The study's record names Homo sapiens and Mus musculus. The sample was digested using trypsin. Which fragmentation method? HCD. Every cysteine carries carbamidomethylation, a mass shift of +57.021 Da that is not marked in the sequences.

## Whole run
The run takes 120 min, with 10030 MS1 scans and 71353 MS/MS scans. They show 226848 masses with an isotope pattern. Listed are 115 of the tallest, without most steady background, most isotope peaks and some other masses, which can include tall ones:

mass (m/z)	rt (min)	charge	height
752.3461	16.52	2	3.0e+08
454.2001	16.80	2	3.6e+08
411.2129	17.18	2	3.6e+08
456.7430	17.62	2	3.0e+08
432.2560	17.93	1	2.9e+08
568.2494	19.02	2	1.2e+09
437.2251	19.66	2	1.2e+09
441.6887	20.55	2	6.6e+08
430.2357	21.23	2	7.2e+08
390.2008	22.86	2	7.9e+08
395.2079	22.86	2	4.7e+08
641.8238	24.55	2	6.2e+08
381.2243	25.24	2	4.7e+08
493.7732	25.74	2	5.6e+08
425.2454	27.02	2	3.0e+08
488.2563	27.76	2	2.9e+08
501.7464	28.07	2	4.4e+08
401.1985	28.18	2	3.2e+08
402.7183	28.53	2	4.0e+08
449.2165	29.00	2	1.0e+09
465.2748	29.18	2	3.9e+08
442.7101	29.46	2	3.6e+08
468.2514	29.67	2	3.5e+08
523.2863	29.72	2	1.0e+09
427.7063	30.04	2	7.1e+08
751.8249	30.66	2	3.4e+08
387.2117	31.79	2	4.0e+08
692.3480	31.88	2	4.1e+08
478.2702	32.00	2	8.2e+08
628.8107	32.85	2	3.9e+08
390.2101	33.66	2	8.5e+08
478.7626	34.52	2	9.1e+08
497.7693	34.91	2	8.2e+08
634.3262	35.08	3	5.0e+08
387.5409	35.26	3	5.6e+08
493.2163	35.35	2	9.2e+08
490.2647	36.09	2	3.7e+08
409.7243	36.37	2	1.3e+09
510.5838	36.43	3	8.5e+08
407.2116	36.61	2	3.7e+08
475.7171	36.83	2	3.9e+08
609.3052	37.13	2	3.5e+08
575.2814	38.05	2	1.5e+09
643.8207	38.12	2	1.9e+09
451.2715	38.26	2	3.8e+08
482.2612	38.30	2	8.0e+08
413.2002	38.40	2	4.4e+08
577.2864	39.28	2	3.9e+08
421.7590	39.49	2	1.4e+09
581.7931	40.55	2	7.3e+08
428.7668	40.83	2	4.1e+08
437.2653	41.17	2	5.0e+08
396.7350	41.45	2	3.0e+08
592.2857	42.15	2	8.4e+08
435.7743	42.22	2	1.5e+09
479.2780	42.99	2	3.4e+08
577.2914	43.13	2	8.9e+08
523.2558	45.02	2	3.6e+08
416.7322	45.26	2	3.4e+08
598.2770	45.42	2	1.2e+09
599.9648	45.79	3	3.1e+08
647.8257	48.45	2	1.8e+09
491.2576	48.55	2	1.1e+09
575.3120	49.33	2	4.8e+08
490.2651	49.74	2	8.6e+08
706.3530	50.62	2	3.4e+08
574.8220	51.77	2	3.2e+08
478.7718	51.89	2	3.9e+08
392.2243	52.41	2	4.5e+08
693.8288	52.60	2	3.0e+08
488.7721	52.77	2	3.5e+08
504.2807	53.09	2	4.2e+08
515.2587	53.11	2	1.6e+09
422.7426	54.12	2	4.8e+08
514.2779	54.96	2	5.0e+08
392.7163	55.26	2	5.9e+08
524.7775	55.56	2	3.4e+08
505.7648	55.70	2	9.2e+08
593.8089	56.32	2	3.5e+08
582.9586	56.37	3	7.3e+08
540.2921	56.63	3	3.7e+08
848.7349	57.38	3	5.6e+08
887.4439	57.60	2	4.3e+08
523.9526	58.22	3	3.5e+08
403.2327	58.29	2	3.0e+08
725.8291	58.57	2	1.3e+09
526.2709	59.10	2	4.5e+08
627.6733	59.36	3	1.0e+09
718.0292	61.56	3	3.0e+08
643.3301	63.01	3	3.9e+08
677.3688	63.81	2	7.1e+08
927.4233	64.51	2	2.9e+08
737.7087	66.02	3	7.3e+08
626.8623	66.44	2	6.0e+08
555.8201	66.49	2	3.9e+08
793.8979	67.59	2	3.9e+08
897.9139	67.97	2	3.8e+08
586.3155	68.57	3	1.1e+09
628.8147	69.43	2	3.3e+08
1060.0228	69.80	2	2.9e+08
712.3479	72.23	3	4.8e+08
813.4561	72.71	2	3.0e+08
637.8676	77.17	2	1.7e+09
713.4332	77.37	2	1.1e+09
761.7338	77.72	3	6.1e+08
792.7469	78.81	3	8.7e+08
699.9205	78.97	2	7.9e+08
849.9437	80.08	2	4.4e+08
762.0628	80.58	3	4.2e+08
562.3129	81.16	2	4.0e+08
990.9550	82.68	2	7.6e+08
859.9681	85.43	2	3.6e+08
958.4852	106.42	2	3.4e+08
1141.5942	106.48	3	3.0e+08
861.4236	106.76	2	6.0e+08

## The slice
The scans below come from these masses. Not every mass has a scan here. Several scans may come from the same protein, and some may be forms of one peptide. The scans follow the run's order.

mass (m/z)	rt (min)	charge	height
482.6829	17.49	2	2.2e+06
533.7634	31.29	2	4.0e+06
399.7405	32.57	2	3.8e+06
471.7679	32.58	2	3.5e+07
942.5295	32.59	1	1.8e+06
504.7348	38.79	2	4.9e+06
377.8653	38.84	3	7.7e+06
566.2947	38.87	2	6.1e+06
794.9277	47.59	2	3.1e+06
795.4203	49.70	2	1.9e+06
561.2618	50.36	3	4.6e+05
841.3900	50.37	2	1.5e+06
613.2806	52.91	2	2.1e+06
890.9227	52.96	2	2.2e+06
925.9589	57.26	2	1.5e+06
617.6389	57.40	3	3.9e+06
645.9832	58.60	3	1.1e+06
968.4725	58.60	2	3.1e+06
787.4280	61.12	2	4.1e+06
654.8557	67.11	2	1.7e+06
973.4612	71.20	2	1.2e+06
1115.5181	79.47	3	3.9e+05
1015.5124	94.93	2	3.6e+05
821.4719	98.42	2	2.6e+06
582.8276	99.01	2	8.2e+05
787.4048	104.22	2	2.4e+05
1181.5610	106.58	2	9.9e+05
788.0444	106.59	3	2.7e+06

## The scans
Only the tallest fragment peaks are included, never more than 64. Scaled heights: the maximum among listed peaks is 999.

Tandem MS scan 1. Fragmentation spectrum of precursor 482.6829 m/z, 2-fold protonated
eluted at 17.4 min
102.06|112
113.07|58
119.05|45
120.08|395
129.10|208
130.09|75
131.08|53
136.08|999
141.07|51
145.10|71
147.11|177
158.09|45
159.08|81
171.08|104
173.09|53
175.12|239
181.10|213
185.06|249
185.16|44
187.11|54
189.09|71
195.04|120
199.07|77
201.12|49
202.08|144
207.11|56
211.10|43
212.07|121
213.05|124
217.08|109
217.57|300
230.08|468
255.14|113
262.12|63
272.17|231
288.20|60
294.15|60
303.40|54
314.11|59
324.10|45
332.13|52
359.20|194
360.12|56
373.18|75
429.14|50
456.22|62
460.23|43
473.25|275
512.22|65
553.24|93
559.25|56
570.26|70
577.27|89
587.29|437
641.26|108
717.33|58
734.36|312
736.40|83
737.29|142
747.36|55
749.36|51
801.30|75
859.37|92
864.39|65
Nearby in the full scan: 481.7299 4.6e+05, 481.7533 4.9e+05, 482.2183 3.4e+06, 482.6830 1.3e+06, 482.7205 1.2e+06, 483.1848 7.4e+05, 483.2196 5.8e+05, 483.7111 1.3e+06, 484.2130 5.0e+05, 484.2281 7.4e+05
Peak labels:
Imm-Y	136.08
y1-18	129.10
y1	147.11
y6-64	737.29
Imm-E	102.06
y5	641.26
y5-64	577.27
y1-17	130.09
y6	801.30
y4	512.22
y2	294.15
b2	324.10
Top hit: YCESMM(ox)K 0.75 / YCESM(ox)MK 0.05
Too few site-determining ions to place the modification firmly.
From: Angiogenin-4 (Ang4, Q3TMQ6, Mus musculus) (or a close relative)

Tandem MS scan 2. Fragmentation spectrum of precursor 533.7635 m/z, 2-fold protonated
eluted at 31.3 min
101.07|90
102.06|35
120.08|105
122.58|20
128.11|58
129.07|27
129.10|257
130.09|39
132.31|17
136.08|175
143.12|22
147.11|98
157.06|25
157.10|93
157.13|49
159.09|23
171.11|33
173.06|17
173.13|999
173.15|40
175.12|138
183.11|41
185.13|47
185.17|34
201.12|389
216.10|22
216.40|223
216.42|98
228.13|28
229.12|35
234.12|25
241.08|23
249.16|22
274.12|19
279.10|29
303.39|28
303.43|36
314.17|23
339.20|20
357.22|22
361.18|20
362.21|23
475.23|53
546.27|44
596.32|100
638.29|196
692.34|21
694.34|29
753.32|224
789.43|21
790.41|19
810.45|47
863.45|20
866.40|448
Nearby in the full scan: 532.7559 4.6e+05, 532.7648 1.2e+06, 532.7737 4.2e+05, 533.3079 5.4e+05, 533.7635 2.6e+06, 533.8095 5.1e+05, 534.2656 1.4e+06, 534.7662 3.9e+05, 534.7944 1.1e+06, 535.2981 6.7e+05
Peak labels:
a2	173.13
y7	866.40
b2	201.12
y6	753.32
y5	638.29
Imm-Y	136.08
y1	175.12
y4	475.23
b2-18	183.11
int ID	229.12
Imm-E	102.06
int DY	279.10
y3	361.18
Top hit: TVIDYNGER 0.95
From: Protein disulfide-isomerase (P4hb, P09103, Mus musculus)

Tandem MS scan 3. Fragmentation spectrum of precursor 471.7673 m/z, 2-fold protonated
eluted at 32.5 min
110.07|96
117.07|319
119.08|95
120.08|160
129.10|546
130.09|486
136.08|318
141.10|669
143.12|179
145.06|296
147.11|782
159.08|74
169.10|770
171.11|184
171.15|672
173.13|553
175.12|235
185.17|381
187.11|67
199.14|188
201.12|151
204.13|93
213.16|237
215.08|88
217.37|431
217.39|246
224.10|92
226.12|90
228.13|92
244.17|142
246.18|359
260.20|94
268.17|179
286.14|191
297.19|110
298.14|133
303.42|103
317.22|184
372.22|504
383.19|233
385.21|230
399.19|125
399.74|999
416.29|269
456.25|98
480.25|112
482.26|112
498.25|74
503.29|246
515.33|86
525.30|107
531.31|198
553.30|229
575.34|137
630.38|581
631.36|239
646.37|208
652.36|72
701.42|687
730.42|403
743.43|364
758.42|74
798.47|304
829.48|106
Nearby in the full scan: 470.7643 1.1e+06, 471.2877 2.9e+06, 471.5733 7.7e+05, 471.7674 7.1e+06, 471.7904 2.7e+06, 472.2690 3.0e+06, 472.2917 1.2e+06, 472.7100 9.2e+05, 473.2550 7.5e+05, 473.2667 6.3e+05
Peak labels:
y8^2	399.74
y1	147.11
y7	701.42
y6	630.38
y1-18	129.10
y1-17	130.09
y2	246.18
a2	117.07
y8	798.47
b2	145.06
y4	416.29
int PAVD	383.19
int AVDV	385.21
int PAVDVA	553.30
y5	531.31
int AVD	286.14
y3	317.22
int PAV	268.17
int PAVDV	482.26
b3-18	224.10
Top hit: GSPAVDVAVK 0.99
From: Transthyretin (Ttr, P07309, Mus musculus)

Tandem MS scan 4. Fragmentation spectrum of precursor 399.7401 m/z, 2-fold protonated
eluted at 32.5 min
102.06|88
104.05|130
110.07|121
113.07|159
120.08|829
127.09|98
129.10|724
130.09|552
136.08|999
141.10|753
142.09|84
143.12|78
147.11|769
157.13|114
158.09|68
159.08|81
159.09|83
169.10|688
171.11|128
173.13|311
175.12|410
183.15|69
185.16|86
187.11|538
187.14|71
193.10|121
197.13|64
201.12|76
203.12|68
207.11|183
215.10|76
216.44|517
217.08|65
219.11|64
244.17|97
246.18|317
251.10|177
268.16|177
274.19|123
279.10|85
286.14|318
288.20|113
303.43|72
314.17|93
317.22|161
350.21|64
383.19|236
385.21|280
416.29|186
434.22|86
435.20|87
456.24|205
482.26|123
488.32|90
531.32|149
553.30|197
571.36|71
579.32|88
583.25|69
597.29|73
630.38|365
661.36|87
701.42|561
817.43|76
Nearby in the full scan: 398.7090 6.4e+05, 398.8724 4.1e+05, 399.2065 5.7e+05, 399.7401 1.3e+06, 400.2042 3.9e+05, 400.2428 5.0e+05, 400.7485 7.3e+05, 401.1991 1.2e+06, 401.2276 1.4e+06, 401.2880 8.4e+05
Relative to scan 3, the neutral mass is about 144.05 Da lighter. The two peak together, so the shorter may have broken off the longer in the ion source. Recurring here: scan 3's y1, y2, y3, y4, y5, y6 and y7.
Peak labels:
y1	147.11
a2	141.10
y1-18	129.10
b2	169.10
y7	701.42
y1-17	130.09
y6	630.38
int AVD	286.14
y2	246.18
int AVDV	385.21
b4	383.19
b6	553.30
y4	416.29
b3	268.16
y3	317.22
y5	531.32
b5	482.26
int VDV	314.17
Top hit: PAVDVAVK 0.99
From: Transthyretin (Ttr, P07309, Mus musculus)

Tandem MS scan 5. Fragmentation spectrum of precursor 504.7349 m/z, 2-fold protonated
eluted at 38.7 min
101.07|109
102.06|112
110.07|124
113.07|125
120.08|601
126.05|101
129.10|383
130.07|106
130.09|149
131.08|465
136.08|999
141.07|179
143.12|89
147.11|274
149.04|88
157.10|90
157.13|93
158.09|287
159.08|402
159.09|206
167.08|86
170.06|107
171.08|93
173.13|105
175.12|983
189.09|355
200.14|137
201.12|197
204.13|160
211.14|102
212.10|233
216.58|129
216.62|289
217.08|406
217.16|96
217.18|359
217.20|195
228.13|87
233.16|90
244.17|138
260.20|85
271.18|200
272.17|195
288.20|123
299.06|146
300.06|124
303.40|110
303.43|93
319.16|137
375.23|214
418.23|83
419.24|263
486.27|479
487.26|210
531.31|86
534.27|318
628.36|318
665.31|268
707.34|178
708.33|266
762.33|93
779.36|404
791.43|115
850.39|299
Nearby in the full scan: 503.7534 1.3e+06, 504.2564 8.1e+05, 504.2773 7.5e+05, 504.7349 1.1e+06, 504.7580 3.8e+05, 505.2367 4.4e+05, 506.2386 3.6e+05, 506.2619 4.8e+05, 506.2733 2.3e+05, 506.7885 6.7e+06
Peak labels:
y1	175.12
a2	131.08
y6	779.36
b2	159.08
y4	534.27
y7	850.39
y1-17	158.09
y5	665.31
y3	419.24
b3-18	212.10
b2-18	141.07
y6-17	762.33
Top hit: ASANMDLMR 0.98
From: Cytosol aminopeptidase (Lap3, Q9CPY7, Mus musculus)

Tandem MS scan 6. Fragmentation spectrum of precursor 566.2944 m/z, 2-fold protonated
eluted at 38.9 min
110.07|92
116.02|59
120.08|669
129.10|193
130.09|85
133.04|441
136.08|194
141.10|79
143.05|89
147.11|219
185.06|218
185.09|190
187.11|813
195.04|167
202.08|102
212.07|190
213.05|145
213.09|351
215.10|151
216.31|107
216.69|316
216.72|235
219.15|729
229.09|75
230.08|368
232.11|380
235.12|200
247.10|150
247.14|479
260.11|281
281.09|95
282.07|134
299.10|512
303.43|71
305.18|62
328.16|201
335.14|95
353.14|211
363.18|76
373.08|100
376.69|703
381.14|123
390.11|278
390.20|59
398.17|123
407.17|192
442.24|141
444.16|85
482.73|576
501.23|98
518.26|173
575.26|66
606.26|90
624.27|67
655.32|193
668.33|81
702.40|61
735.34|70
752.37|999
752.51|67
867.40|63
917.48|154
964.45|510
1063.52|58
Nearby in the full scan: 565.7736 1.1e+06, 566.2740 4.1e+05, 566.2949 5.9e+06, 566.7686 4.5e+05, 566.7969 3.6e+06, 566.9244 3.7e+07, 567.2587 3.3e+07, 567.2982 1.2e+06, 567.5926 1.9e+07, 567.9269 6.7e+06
Peak labels:
a2	187.11
Imm-F	120.08
y1	147.11
y1-18	129.10
y8	917.48
b2	215.10
y4	442.24
Imm-H	110.07
y1-17	130.09
b8-17	867.40
y3	305.18
y6	702.40
Top hit: DVNTFIHGTK 0.99
From: Angiogenin-4 (Ang4, Q3TMQ6, Mus musculus)
Probable co-eluting peptide: DNCVFVPDPHQNEK/3 at m/z 566.92, with b2 230.08, b3 390.11, y3 390.20, y4 518.26, y5 655.32, y6 752.37, y8 964.45, y9 1063.52

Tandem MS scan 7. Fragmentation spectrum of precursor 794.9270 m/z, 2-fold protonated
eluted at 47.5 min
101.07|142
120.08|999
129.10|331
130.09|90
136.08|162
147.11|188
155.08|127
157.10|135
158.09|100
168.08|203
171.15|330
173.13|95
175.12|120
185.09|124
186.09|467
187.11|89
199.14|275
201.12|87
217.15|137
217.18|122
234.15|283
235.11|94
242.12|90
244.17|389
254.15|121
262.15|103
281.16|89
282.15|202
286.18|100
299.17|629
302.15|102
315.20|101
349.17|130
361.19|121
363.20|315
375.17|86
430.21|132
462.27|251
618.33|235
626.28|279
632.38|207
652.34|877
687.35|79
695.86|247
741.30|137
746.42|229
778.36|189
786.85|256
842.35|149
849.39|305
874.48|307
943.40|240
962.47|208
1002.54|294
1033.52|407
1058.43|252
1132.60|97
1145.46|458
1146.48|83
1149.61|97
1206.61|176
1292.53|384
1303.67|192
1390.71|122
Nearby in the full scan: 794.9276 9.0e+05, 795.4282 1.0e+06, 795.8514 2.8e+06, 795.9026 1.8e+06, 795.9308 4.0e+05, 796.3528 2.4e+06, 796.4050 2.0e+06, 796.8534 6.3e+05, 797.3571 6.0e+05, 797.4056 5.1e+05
Peak labels:
Imm-F	120.08
y12^2	652.34
a2	171.15
y3	363.20
y8	874.48
y9	1002.54
b2	199.14
y4	462.27
y13^2	695.86
y7	746.42
y6	632.38
y12	1303.67
y11	1206.61
Imm-Q	101.07
int PGFQ	430.21
y13	1390.71
y1	175.12
y2	262.15
int PGF	302.15
b3	286.18
y1-17	158.09
y10	1149.61
int SPG	242.12
Top hit: VVSPGFQQNGIVTSR 0.99
From: Mucin-2 (Muc5ac, E9QAQ8, Mus musculus)
Probable co-eluting peptide: GVTGGSVAIACPYNPK/2 at m/z 795.90, with y1 147.11, b2 157.10, y2 244.17, y5 618.33, y6 778.36, y7 849.39, y8 962.47, y9 1033.52

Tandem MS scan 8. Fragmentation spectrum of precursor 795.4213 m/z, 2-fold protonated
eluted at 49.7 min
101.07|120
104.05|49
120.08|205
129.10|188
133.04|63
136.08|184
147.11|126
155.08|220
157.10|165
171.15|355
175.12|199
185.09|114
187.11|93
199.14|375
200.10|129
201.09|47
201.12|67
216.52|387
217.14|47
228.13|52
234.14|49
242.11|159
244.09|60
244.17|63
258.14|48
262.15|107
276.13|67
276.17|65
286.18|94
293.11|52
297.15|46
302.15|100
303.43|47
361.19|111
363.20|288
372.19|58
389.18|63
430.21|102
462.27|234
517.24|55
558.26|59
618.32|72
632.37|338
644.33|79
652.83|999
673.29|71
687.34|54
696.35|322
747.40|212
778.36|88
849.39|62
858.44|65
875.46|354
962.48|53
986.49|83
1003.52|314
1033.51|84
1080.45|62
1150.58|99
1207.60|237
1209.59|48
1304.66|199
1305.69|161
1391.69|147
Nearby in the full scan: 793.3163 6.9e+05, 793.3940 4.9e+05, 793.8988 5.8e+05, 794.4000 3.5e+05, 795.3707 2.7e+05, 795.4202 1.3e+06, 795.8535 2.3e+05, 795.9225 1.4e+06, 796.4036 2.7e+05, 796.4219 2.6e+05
Relative to scan 7, the neutral mass is about 0.99 Da heavier. The peaks in common include that scan's b2, b3, y1, y2, y3, y4 and y6. Moved by the same mass: scan 7's y7 to 747.40, y8 to 875.46, y9 to 1003.52, y10 to 1150.58, y11 to 1207.60.
Peak labels:
y12^2	652.83
b2	199.14
a2	171.15
y8	875.46
y6	632.37
y13^2	696.35
y9	1003.52
y3	363.20
y11	1207.60
y4	462.27
int PG	155.08
y7	747.40
Imm-F	120.08
y1	175.12
y12	1304.66
int SP-28	157.10
int SPG	242.11
y13	1391.69
Imm-Q	101.07
int SP	185.09
y2	262.15
int PGFQ	430.21
int PGF	302.15
y10	1150.58
b3	286.18
int VS	187.11
y9-17	986.49
y12-17^2	644.33
int PGFQQN(deam)	673.29
int VT	201.12
int FQ	276.13
y8-17	858.44
int SPGF	389.18
int QN(deam)	244.09
int PGFQQ	558.26
y13-18^2	687.34
Top hit: VVSPGFQQN(deam)GIVTSR 0.99
From: Mucin-2 (Muc5ac, E9QAQ8, Mus musculus)

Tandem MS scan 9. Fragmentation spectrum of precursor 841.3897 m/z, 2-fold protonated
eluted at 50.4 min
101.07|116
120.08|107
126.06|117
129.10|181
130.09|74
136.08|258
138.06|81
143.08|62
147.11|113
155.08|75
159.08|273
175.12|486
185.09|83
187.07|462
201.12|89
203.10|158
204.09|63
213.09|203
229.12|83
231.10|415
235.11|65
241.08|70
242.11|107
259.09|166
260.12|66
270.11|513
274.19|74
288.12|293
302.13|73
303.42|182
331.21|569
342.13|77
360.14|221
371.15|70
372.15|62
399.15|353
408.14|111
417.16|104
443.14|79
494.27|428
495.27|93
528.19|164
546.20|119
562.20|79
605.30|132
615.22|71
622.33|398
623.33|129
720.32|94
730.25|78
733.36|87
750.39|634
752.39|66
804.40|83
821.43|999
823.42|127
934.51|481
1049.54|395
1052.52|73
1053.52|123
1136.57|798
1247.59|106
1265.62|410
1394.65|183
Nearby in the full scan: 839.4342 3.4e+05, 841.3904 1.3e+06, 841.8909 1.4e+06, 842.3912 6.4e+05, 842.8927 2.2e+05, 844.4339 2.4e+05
Peak labels:
y7	821.43
y10	1136.57
y6	750.39
y3	331.21
b3-18	270.11
y1	175.12
y8	934.51
b2	187.07
y4	494.27
int TE	231.10
y11	1265.62
y5	622.33
y9	1049.54
b4-18	399.15
b3	288.12
a2	159.08
Imm-Y	136.08
int TEE	360.14
int TE-18	213.09
y12	1394.65
int EE	259.09
b5-18	528.19
int TE-28	203.10
y5-17	605.30
b5	546.20
Imm-Q	101.07
y11-18	1247.59
b4	417.16
int DL-28	201.12
y6-17	733.36
int DL	229.12
y7-17	804.40
b7-18	730.25
int TEE-18	342.13
y2	274.19
int ATE	302.13
b6-18	615.22
int EE-18	241.08
a3	260.12
Top hit: DATEESDLAQQYGVR 0.99
From: Protein disulfide-isomerase (P4hb, P09103, Mus musculus)

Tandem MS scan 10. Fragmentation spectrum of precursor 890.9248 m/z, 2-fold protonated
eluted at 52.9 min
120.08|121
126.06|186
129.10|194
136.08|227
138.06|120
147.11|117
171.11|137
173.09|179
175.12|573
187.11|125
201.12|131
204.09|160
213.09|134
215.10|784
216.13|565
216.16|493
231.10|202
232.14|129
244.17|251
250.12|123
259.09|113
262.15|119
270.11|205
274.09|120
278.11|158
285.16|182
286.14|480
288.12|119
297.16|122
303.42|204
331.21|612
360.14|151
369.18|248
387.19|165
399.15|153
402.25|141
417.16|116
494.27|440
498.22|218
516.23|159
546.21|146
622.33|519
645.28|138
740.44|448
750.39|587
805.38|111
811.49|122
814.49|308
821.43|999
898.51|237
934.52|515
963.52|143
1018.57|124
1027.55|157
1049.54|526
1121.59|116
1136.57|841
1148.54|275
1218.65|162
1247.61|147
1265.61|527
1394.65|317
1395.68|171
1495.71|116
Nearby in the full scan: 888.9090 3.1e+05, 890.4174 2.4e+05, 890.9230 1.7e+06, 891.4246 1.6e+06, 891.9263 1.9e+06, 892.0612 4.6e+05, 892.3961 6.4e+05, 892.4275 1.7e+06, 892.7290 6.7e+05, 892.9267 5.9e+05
Compared with scan 9, the neutral mass is about 99.07 Da heavier. Recurring here: that scan's y5, y6, y7, y8, y9, y10, y11 and y12. Moved by the same mass: scan 9's b2 to 286.14 (b3 here), b3 to 387.19 (b4 here), b4 to 516.23 (b5 here), b5 to 645.28 (b6 here).
Peak labels:
y7	821.43
y10	1136.57
b2	215.10
y3	331.21
y6	750.39
y1	175.12
y11	1265.61
y9	1049.54
y5	622.33
y8	934.52
b3	286.14
y4	494.27
y12	1394.65
b4-18	369.18
Imm-Y	136.08
b5-18	498.22
int DAT-18	270.11
int TE	231.10
int AT	173.09
b4	387.19
b5	516.23
int TEE	360.14
y11-18	1247.61
b6	645.28
int TE-18	213.09
a2	187.11
int DAT	288.12
int DATE	417.16
y13	1495.71
int EE	259.09
Top hit: VDATEESDLAQQYGVR 0.99
From: Protein disulfide-isomerase (P4hb, P09103, Mus musculus)

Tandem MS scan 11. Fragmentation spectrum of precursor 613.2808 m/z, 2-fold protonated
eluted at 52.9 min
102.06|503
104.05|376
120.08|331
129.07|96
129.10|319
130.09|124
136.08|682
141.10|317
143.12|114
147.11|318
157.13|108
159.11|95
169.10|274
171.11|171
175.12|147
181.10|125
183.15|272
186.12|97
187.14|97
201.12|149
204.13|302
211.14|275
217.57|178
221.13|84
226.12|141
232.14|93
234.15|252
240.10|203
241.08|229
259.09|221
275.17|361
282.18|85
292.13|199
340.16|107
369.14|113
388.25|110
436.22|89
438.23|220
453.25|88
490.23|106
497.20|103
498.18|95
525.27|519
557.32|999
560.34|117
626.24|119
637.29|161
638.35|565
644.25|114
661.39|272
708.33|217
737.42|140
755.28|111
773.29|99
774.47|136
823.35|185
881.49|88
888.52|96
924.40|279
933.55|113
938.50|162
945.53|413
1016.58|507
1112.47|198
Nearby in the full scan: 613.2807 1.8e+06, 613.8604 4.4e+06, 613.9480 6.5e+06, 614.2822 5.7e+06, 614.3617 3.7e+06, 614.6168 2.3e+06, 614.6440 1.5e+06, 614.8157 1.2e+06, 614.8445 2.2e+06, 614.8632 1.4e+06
Peak labels:
Imm-E	102.06
Imm-M	104.05
Imm-F	120.08
y8	924.40
y6	708.33
y10	1112.47
y7	823.35
b2	171.11
y5	637.29
y1	175.12
a2	143.12
y4	490.23
y2	232.14
Top hit: LGMTDAFEEGR 0.99
From: SPI3C (Serpinb6c, Q8VHQ0, Mus musculus)

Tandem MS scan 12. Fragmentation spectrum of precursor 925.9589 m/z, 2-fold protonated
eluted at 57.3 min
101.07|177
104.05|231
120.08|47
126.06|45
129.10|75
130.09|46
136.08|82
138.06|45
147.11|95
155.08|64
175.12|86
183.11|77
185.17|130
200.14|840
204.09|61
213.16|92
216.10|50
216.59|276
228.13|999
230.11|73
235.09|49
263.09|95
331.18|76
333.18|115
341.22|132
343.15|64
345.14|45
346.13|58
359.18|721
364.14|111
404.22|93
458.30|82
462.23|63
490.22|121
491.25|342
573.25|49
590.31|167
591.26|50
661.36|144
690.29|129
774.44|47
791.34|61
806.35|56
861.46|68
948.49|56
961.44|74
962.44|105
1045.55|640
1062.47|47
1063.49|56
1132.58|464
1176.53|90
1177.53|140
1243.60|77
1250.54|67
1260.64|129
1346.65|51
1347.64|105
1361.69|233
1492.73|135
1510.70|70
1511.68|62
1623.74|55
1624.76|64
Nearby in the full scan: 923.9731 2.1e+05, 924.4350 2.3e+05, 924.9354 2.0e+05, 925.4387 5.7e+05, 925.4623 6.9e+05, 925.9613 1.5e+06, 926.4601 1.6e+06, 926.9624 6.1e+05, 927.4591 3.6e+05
Peak labels:
b2	228.13
a2	200.14
b3	359.18
y11	1045.55
y12	1132.58
y5	491.25
y14	1361.69
Imm-M	104.05
Imm-Q	101.07
y6	590.31
y7	661.36
y15	1492.73
y13	1260.64
b4	490.22
y3	333.18
int MMT	364.14
y1	147.11
int MM	263.09
y4	404.22
a3	331.18
y1-18	129.10
int TQ	230.11
y9	861.46
int MMT-18	346.13
b7	806.35
int QS	216.10
int MM-28	235.09
b5-18	573.25
y8	774.44
y1-17	130.09
Top hit: NIMMTQSPSSLAVSAGEK 0.99
From: a variant or close relative of ENSMUSG00000076577 protein (Igkv8-30, Q52L64, Mus musculus)

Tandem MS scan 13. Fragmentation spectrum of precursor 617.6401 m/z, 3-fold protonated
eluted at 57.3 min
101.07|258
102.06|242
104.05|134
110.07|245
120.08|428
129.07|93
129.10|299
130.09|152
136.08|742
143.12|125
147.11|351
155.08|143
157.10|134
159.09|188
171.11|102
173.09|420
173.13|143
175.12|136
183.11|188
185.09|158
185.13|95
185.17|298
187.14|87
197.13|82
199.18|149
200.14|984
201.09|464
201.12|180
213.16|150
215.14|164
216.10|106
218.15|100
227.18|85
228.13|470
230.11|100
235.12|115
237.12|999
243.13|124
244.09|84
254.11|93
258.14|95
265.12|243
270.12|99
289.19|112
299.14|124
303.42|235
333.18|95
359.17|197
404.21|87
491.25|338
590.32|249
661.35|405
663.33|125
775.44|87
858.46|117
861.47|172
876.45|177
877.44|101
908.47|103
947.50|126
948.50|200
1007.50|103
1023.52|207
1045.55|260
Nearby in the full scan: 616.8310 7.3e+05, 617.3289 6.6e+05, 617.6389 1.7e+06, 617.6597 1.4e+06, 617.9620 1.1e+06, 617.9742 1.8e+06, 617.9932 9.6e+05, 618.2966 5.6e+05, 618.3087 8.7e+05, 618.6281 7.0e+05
The same neutral mass as scan 12, at another charge and at about the same time. The peaks in common include that scan's y1, y3, y4, y5, y6, y7, y9 and y11.
Peak labels:
y5-18^2	237.12
a2	200.14
b2	228.13
y7	661.35
y1	147.11
y5	491.25
y1-18	129.10
y11	1045.55
Imm-Q	101.07
y6	590.32
Imm-E	102.06
y10	948.50
b3	359.17
y9	861.47
y1-17	130.09
Imm-M	104.05
int SAG	216.10
y2-18	258.14
y3	333.18
y4	404.21
Top hit: NIMMTQSPSSLAVSAGEK 0.99
From: a variant or close relative of ENSMUSG00000076577 protein (Igkv8-30, Q52L64, Mus musculus)

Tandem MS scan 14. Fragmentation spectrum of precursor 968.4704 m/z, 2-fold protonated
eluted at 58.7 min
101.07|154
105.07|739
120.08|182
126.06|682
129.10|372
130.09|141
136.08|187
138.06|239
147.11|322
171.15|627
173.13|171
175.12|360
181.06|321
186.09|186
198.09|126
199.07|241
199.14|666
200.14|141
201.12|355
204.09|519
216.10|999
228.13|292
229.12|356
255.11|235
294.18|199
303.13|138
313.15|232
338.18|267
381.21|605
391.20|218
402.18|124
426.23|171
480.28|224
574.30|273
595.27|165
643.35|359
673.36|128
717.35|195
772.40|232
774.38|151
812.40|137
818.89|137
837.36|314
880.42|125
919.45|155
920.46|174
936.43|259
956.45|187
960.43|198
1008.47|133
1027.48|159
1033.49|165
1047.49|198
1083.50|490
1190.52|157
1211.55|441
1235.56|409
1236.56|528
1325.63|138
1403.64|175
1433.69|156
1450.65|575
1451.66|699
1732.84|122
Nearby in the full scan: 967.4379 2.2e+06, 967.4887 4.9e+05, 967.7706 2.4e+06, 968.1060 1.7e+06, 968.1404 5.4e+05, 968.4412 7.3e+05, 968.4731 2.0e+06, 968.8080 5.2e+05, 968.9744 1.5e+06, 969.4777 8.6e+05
Peak labels:
y7	1083.50
y8	1211.55
y1	175.12
b2	229.12
a2	201.12
y5	837.36
y6	936.43
y3	391.20
Imm-F	120.08
b6-17	595.27
Imm-Q	101.07
y12^2	818.89
Top hit: LDAPTNLQFVN(hexnac)ETDR 0.85
From: Fibronectin (Fn1, P11276, Mus musculus)

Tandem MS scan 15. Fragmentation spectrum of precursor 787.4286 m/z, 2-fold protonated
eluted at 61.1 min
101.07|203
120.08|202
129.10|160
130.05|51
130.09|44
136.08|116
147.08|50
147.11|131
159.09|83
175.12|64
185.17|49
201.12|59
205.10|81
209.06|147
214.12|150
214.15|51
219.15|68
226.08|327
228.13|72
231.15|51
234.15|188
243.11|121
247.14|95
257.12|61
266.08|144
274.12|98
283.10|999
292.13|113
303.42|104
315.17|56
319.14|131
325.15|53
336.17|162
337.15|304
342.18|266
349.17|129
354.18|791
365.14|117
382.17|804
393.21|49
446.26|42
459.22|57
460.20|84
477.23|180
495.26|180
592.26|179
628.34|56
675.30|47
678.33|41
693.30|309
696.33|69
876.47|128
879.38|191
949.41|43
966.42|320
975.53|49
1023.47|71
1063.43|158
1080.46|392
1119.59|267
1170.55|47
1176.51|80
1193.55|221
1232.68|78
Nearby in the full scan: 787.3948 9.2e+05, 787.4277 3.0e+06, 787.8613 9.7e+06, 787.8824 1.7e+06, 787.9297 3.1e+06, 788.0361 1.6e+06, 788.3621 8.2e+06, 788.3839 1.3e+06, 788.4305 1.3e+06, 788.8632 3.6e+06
Peak labels: no ion series assigned
Top hit: unidentified

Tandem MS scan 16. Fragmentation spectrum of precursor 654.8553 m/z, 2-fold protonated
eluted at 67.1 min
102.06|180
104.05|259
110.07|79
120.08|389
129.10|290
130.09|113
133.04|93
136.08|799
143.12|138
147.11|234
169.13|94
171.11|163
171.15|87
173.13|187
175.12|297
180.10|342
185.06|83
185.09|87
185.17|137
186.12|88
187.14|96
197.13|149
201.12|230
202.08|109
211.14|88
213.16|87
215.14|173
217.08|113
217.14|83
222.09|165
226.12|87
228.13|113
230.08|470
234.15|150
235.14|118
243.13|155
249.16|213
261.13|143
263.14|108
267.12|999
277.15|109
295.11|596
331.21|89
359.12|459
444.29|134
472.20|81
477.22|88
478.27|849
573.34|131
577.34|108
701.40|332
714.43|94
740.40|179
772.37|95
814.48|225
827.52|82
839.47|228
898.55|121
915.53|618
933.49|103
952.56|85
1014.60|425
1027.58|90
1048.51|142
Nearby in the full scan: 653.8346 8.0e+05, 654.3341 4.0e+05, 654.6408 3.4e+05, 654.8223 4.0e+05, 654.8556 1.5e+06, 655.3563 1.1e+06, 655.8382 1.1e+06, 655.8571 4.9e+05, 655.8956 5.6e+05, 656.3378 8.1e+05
Peak labels:
a2	267.12
Imm-Y	136.08
y8	915.53
b2	295.11
y9	1014.60
y6	701.40
y1	175.12
Imm-M	104.05
y7	814.48
Imm-E	102.06
y4	444.29
y5	573.34
y3	331.21
b4-18	477.22
Top hit: MYVTIQEIGVR 0.99
From: Mucin-2 (Muc5ac, E9QAQ8, Mus musculus)

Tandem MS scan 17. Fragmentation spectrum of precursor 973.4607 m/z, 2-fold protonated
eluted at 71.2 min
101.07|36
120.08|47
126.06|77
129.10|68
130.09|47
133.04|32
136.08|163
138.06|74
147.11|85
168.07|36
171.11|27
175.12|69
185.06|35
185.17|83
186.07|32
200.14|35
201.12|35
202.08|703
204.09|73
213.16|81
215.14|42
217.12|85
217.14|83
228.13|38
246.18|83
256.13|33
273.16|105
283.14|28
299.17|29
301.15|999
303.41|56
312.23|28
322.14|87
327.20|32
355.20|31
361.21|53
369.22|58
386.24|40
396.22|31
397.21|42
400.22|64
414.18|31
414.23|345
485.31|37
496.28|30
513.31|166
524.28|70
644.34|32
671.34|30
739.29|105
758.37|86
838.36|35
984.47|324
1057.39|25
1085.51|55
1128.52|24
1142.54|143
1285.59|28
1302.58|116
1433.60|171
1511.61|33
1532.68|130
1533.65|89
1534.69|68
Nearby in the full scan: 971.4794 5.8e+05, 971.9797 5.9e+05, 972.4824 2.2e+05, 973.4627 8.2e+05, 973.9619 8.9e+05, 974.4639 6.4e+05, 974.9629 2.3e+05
Peak labels:
b3	301.15
b2	202.08
b4	414.23
y8	984.47
y12	1433.60
b5	513.31
Imm-Y	136.08
y10	1142.54
y13	1532.68
y11	1302.58
int PESFYD	739.29
a3	273.16
y6	758.37
y1	147.11
y2	246.18
int VI-28	185.17
int VI	213.16
y4	524.28
y1-18	129.10
y9	1085.51
y3	361.21
y1-17	130.09
Imm-F	120.08
b4-17	397.21
a4	386.24
a5	485.31
b2-17	185.06
int GTP	256.13
int NVI	327.20
b6	644.34
Imm-C(cam)	133.04
b4-18	396.22
b5-17	496.28
y5	671.34
int VIV	312.23
b3-18	283.14
Top hit: SNVIVMCGTPESFYDVK 0.99
From: Guanylyl cyclase C (Gucy2c, Q3UWA6, Mus musculus)

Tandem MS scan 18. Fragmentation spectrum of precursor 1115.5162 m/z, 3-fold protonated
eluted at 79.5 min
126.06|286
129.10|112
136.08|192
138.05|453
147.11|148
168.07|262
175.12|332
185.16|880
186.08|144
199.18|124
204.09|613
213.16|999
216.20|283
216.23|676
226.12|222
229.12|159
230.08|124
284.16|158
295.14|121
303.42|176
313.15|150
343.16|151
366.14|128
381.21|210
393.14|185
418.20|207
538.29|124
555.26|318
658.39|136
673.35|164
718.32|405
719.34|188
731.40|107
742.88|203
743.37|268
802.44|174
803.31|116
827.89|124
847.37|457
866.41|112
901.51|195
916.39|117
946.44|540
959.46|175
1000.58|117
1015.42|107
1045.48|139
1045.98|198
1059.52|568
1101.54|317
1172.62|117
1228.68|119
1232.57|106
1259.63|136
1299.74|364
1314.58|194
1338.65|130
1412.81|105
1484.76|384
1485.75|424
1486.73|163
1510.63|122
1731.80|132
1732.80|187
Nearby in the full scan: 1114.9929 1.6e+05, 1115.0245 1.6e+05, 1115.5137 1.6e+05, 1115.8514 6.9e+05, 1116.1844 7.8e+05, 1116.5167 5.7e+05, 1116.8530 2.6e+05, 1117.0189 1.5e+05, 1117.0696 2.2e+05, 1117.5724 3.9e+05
Peak labels:
b2	213.16
a2	185.16
y8	1059.52
y7	946.44
y6	847.37
y5	718.32
y12	1484.76
y1	175.12
y4	555.26
y12^2 13C	743.37
int PQ	226.12
y3	418.20
y12^2	742.88
y18^2 13C	1045.98
Imm-Y	136.08
y14 13C	1732.80
int DNY	393.14
y16^2	959.46
int ID	229.12
int IDN	343.16
int PQS	313.15
y18^2	1045.48
y10	1259.63
y14	1731.80
int DN	230.08
b5-17	538.29
int PQS-18	295.14
y9	1172.62
y14^2	866.41
y21^2	1232.57
Top hit: VLIDNYYCDVGDSVSCPQSIIVEYHQDR 0.99
From: Mucin-2 (Muc5ac, E9QAQ8, Mus musculus)

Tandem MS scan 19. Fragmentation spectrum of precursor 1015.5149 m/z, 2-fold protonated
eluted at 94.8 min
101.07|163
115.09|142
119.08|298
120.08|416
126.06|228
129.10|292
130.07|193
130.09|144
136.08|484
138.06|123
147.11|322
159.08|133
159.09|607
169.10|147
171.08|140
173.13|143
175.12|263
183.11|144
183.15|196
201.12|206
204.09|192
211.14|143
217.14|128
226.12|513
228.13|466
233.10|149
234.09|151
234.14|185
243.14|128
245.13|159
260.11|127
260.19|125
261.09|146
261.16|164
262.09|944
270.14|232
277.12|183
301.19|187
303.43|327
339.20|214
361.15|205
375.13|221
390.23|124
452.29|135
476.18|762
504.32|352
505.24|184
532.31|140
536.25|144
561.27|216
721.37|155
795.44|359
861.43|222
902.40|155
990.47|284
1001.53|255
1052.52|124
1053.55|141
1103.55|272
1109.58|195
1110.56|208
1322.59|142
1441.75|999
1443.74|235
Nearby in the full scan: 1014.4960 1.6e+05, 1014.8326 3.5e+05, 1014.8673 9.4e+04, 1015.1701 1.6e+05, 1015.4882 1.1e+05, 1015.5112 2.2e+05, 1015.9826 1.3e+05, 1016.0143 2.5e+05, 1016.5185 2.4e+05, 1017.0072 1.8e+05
Peak labels:
y14	1441.75
b2	262.09
b4	476.18
int AGV	228.13
y1	147.11
y1-18	129.10
y10	990.47
y11	1103.55
y9	861.43
int CVD	375.13
int LPQ	339.20
b3	361.15
y2	234.14
Imm-Q	101.07
y14^2	721.37
a2	234.09
y1-17	130.09
y6	532.31
int LPQL	452.29
y4	390.23
Top hit: TCVDLPQLLEEAEAAGVSK 0.99
From: Zinc transporter ZIP4 (Slc39a4, Q78IQ7, Mus musculus)

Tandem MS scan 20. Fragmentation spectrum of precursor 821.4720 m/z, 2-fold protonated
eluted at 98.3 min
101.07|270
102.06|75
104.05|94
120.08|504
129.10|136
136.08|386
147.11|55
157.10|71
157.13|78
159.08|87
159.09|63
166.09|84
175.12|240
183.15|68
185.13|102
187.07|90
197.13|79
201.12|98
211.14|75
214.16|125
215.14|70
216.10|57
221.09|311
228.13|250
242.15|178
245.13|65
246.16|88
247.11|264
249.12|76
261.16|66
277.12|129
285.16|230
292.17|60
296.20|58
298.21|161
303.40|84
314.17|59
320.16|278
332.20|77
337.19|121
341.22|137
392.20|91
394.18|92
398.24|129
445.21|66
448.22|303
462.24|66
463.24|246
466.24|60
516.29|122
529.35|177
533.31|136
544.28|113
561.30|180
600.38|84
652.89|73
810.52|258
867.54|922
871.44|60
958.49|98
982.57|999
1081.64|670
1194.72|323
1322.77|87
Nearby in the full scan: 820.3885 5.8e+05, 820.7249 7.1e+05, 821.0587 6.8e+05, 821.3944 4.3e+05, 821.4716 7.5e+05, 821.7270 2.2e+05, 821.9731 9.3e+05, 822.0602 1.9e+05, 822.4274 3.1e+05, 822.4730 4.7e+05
Peak labels: no ion series assigned
Top hit: no reliable match

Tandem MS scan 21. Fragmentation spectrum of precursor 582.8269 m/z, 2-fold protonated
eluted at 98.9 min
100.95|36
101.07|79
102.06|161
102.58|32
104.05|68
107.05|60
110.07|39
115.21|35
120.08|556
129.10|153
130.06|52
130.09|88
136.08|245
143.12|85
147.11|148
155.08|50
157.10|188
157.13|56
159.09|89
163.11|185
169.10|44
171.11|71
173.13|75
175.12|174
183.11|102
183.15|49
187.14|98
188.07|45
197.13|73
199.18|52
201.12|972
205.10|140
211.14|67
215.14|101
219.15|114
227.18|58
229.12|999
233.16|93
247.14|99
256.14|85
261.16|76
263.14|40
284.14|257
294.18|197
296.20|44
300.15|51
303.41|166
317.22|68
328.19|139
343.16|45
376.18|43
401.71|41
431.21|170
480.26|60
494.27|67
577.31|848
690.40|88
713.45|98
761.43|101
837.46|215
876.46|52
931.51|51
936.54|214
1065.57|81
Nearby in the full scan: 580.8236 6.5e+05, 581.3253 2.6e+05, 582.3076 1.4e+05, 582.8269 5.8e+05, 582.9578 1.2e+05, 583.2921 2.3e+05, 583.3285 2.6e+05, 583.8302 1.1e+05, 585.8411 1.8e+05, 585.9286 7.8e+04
Peak labels:
b2	229.12
a2	201.12
y4	577.31
Imm-F	120.08
int PW	284.14
y6	837.46
y7	936.54
y2	294.18
int PWF	431.21
Imm-E	102.06
y1-18	129.10
y1	147.11
b3	328.19
int VF-28	219.15
int VF	247.14
int FL-28	233.16
Imm-W	159.09
y1-17	130.09
y5	690.40
int PW-28	256.14
y8	1065.57
int FL	261.16
int LP	211.14
y3	480.26
int LP-28	183.15
Top hit: VEVFLPWFK 0.99
From: SPI3C (Serpinb6c, Q8VHQ0, Mus musculus)

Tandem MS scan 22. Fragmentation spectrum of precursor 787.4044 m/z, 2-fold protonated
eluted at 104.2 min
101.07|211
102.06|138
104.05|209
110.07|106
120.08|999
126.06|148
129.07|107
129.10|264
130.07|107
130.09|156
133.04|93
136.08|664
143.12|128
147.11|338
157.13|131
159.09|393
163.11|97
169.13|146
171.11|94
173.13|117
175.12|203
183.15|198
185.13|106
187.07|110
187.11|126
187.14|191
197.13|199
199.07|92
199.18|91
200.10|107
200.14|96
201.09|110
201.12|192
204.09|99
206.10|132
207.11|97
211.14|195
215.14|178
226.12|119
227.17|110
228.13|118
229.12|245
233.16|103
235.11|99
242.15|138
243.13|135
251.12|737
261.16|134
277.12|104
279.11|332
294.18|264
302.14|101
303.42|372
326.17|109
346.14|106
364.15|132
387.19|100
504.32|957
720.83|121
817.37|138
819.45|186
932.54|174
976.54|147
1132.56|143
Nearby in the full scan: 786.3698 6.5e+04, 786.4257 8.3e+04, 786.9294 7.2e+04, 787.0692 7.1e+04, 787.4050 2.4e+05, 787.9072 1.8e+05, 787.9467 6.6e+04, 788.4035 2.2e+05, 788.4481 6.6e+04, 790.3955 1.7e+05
Peak labels:
Imm-F	120.08
y4	504.32
a2	251.12
y1	147.11
b2	279.11
y1-18	129.10
y2	294.18
Imm-M	104.05
y7	819.45
y8	932.54
y1-17	130.09
Imm-E	102.06
int FES	364.15
int FES-18	346.14
Top hit: MFESFIESVPLFK 0.99
From: cAMP-dependent protein kinase type II-alpha regulatory subunit (Prkar2a, P12367, Mus musculus)

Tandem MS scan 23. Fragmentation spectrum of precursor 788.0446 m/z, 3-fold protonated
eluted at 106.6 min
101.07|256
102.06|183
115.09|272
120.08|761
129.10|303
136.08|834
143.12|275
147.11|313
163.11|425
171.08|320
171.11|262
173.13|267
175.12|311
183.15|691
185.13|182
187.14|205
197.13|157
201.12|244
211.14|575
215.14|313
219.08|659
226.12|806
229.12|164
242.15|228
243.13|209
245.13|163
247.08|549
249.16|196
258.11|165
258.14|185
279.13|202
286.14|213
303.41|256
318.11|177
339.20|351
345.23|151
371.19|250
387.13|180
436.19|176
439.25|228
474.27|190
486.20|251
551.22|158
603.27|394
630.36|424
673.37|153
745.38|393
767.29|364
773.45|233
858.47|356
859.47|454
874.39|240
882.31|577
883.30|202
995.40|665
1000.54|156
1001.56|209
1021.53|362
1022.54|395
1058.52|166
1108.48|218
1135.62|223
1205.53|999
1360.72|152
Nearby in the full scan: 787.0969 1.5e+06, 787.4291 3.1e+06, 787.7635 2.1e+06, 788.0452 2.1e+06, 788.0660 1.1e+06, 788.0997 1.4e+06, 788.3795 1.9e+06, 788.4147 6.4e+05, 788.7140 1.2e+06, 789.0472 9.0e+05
Peak labels:
y10	1205.53
y8	995.40
a2	219.08
y7	882.31
b2	247.08
y10^2	603.27
y6	767.29
y1	147.11
y1-18	129.10
Imm-Q	101.07
b5-18	486.20
int LQE	371.19
b8	874.39
int PLLD	439.25
y9	1108.48
y2-18	258.14
Imm-E	102.06
b4-18	387.13
b3	318.11
y3	436.19
b10	1058.52
y4	551.22
Top hit: DMASVLQELAVPLLDSEDCEK 0.99
From: Serine protease 30 (Prss30, Q9QYZ9, Mus musculus)

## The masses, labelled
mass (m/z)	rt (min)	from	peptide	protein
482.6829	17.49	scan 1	YCESMM(ox)K (site uncertain)	Ang4 (or a close relative)
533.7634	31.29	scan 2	TVIDYNGER	P4hb
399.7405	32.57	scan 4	PAVDVAVK	Ttr
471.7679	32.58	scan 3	GSPAVDVAVK	Ttr
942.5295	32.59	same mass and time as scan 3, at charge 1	GSPAVDVAVK	Ttr
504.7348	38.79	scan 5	ASANMDLMR	Lap3
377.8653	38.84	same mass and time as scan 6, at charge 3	DVNTFIHGTK	Ang4
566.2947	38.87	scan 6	DVNTFIHGTK	Ang4
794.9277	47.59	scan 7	VVSPGFQQNGIVTSR	Muc5ac
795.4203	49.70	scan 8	VVSPGFQQN(deam)GIVTSR	Muc5ac
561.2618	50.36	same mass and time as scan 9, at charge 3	DATEESDLAQQYGVR	P4hb
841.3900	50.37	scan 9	DATEESDLAQQYGVR	P4hb
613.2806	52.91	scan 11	LGMTDAFEEGR	Serpinb6c
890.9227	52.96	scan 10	VDATEESDLAQQYGVR	P4hb
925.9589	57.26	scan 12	NIMMTQSPSSLAVSAGEK	a variant or close relative of Igkv8-30
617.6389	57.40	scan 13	NIMMTQSPSSLAVSAGEK	a variant or close relative of Igkv8-30
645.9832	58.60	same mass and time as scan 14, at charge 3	LDAPTNLQFVN(hexnac)ETDR	Fn1
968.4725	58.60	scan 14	LDAPTNLQFVN(hexnac)ETDR	Fn1
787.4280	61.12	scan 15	unlabelled	-
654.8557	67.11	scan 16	MYVTIQEIGVR	Muc5ac
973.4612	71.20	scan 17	SNVIVMCGTPESFYDVK	Gucy2c
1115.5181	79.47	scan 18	VLIDNYYCDVGDSVSCPQSIIVEYHQDR	Muc5ac
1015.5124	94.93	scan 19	TCVDLPQLLEEAEAAGVSK	Slc39a4
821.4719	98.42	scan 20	unlabelled	-
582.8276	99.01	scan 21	VEVFLPWFK	Serpinb6c
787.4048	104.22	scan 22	MFESFIESVPLFK	Prkar2a
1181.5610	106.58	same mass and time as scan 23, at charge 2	DMASVLQELAVPLLDSEDCEK	Prss30
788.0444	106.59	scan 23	DMASVLQELAVPLLDSEDCEK	Prss30

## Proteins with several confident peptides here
- Scans 1 and 6: 2 peptides of Angiogenin-4 (Ang4, Q3TMQ6, Mus musculus). These scans cover residues 48-54 and 64-73 of its 144 residues. 1 of the peptides could also come from a close relative.
- Scans 2, 9 and 10: 3 peptides of Protein disulfide-isomerase (P4hb, P09103, Mus musculus). These scans cover residues 84-99 and 455-463 of its 509 residues.
- Scans 3 and 4: 2 peptides of Transthyretin (Ttr, P07309, Mus musculus). These scans cover residues 42-51 of its 147 residues.
- Scans 7, 8, 16 and 18: 3 peptides of Mucin-2 (Muc5ac, E9QAQ8, Mus musculus). These scans cover residues 2784-2811, 2833-2847 and 2852-2862 of its 3455 residues.
- Scans 11 and 21: 2 peptides of SPI3C (Serpinb6c, Q8VHQ0, Mus musculus). These scans cover residues 276-284 and 298-308 of its 385 residues.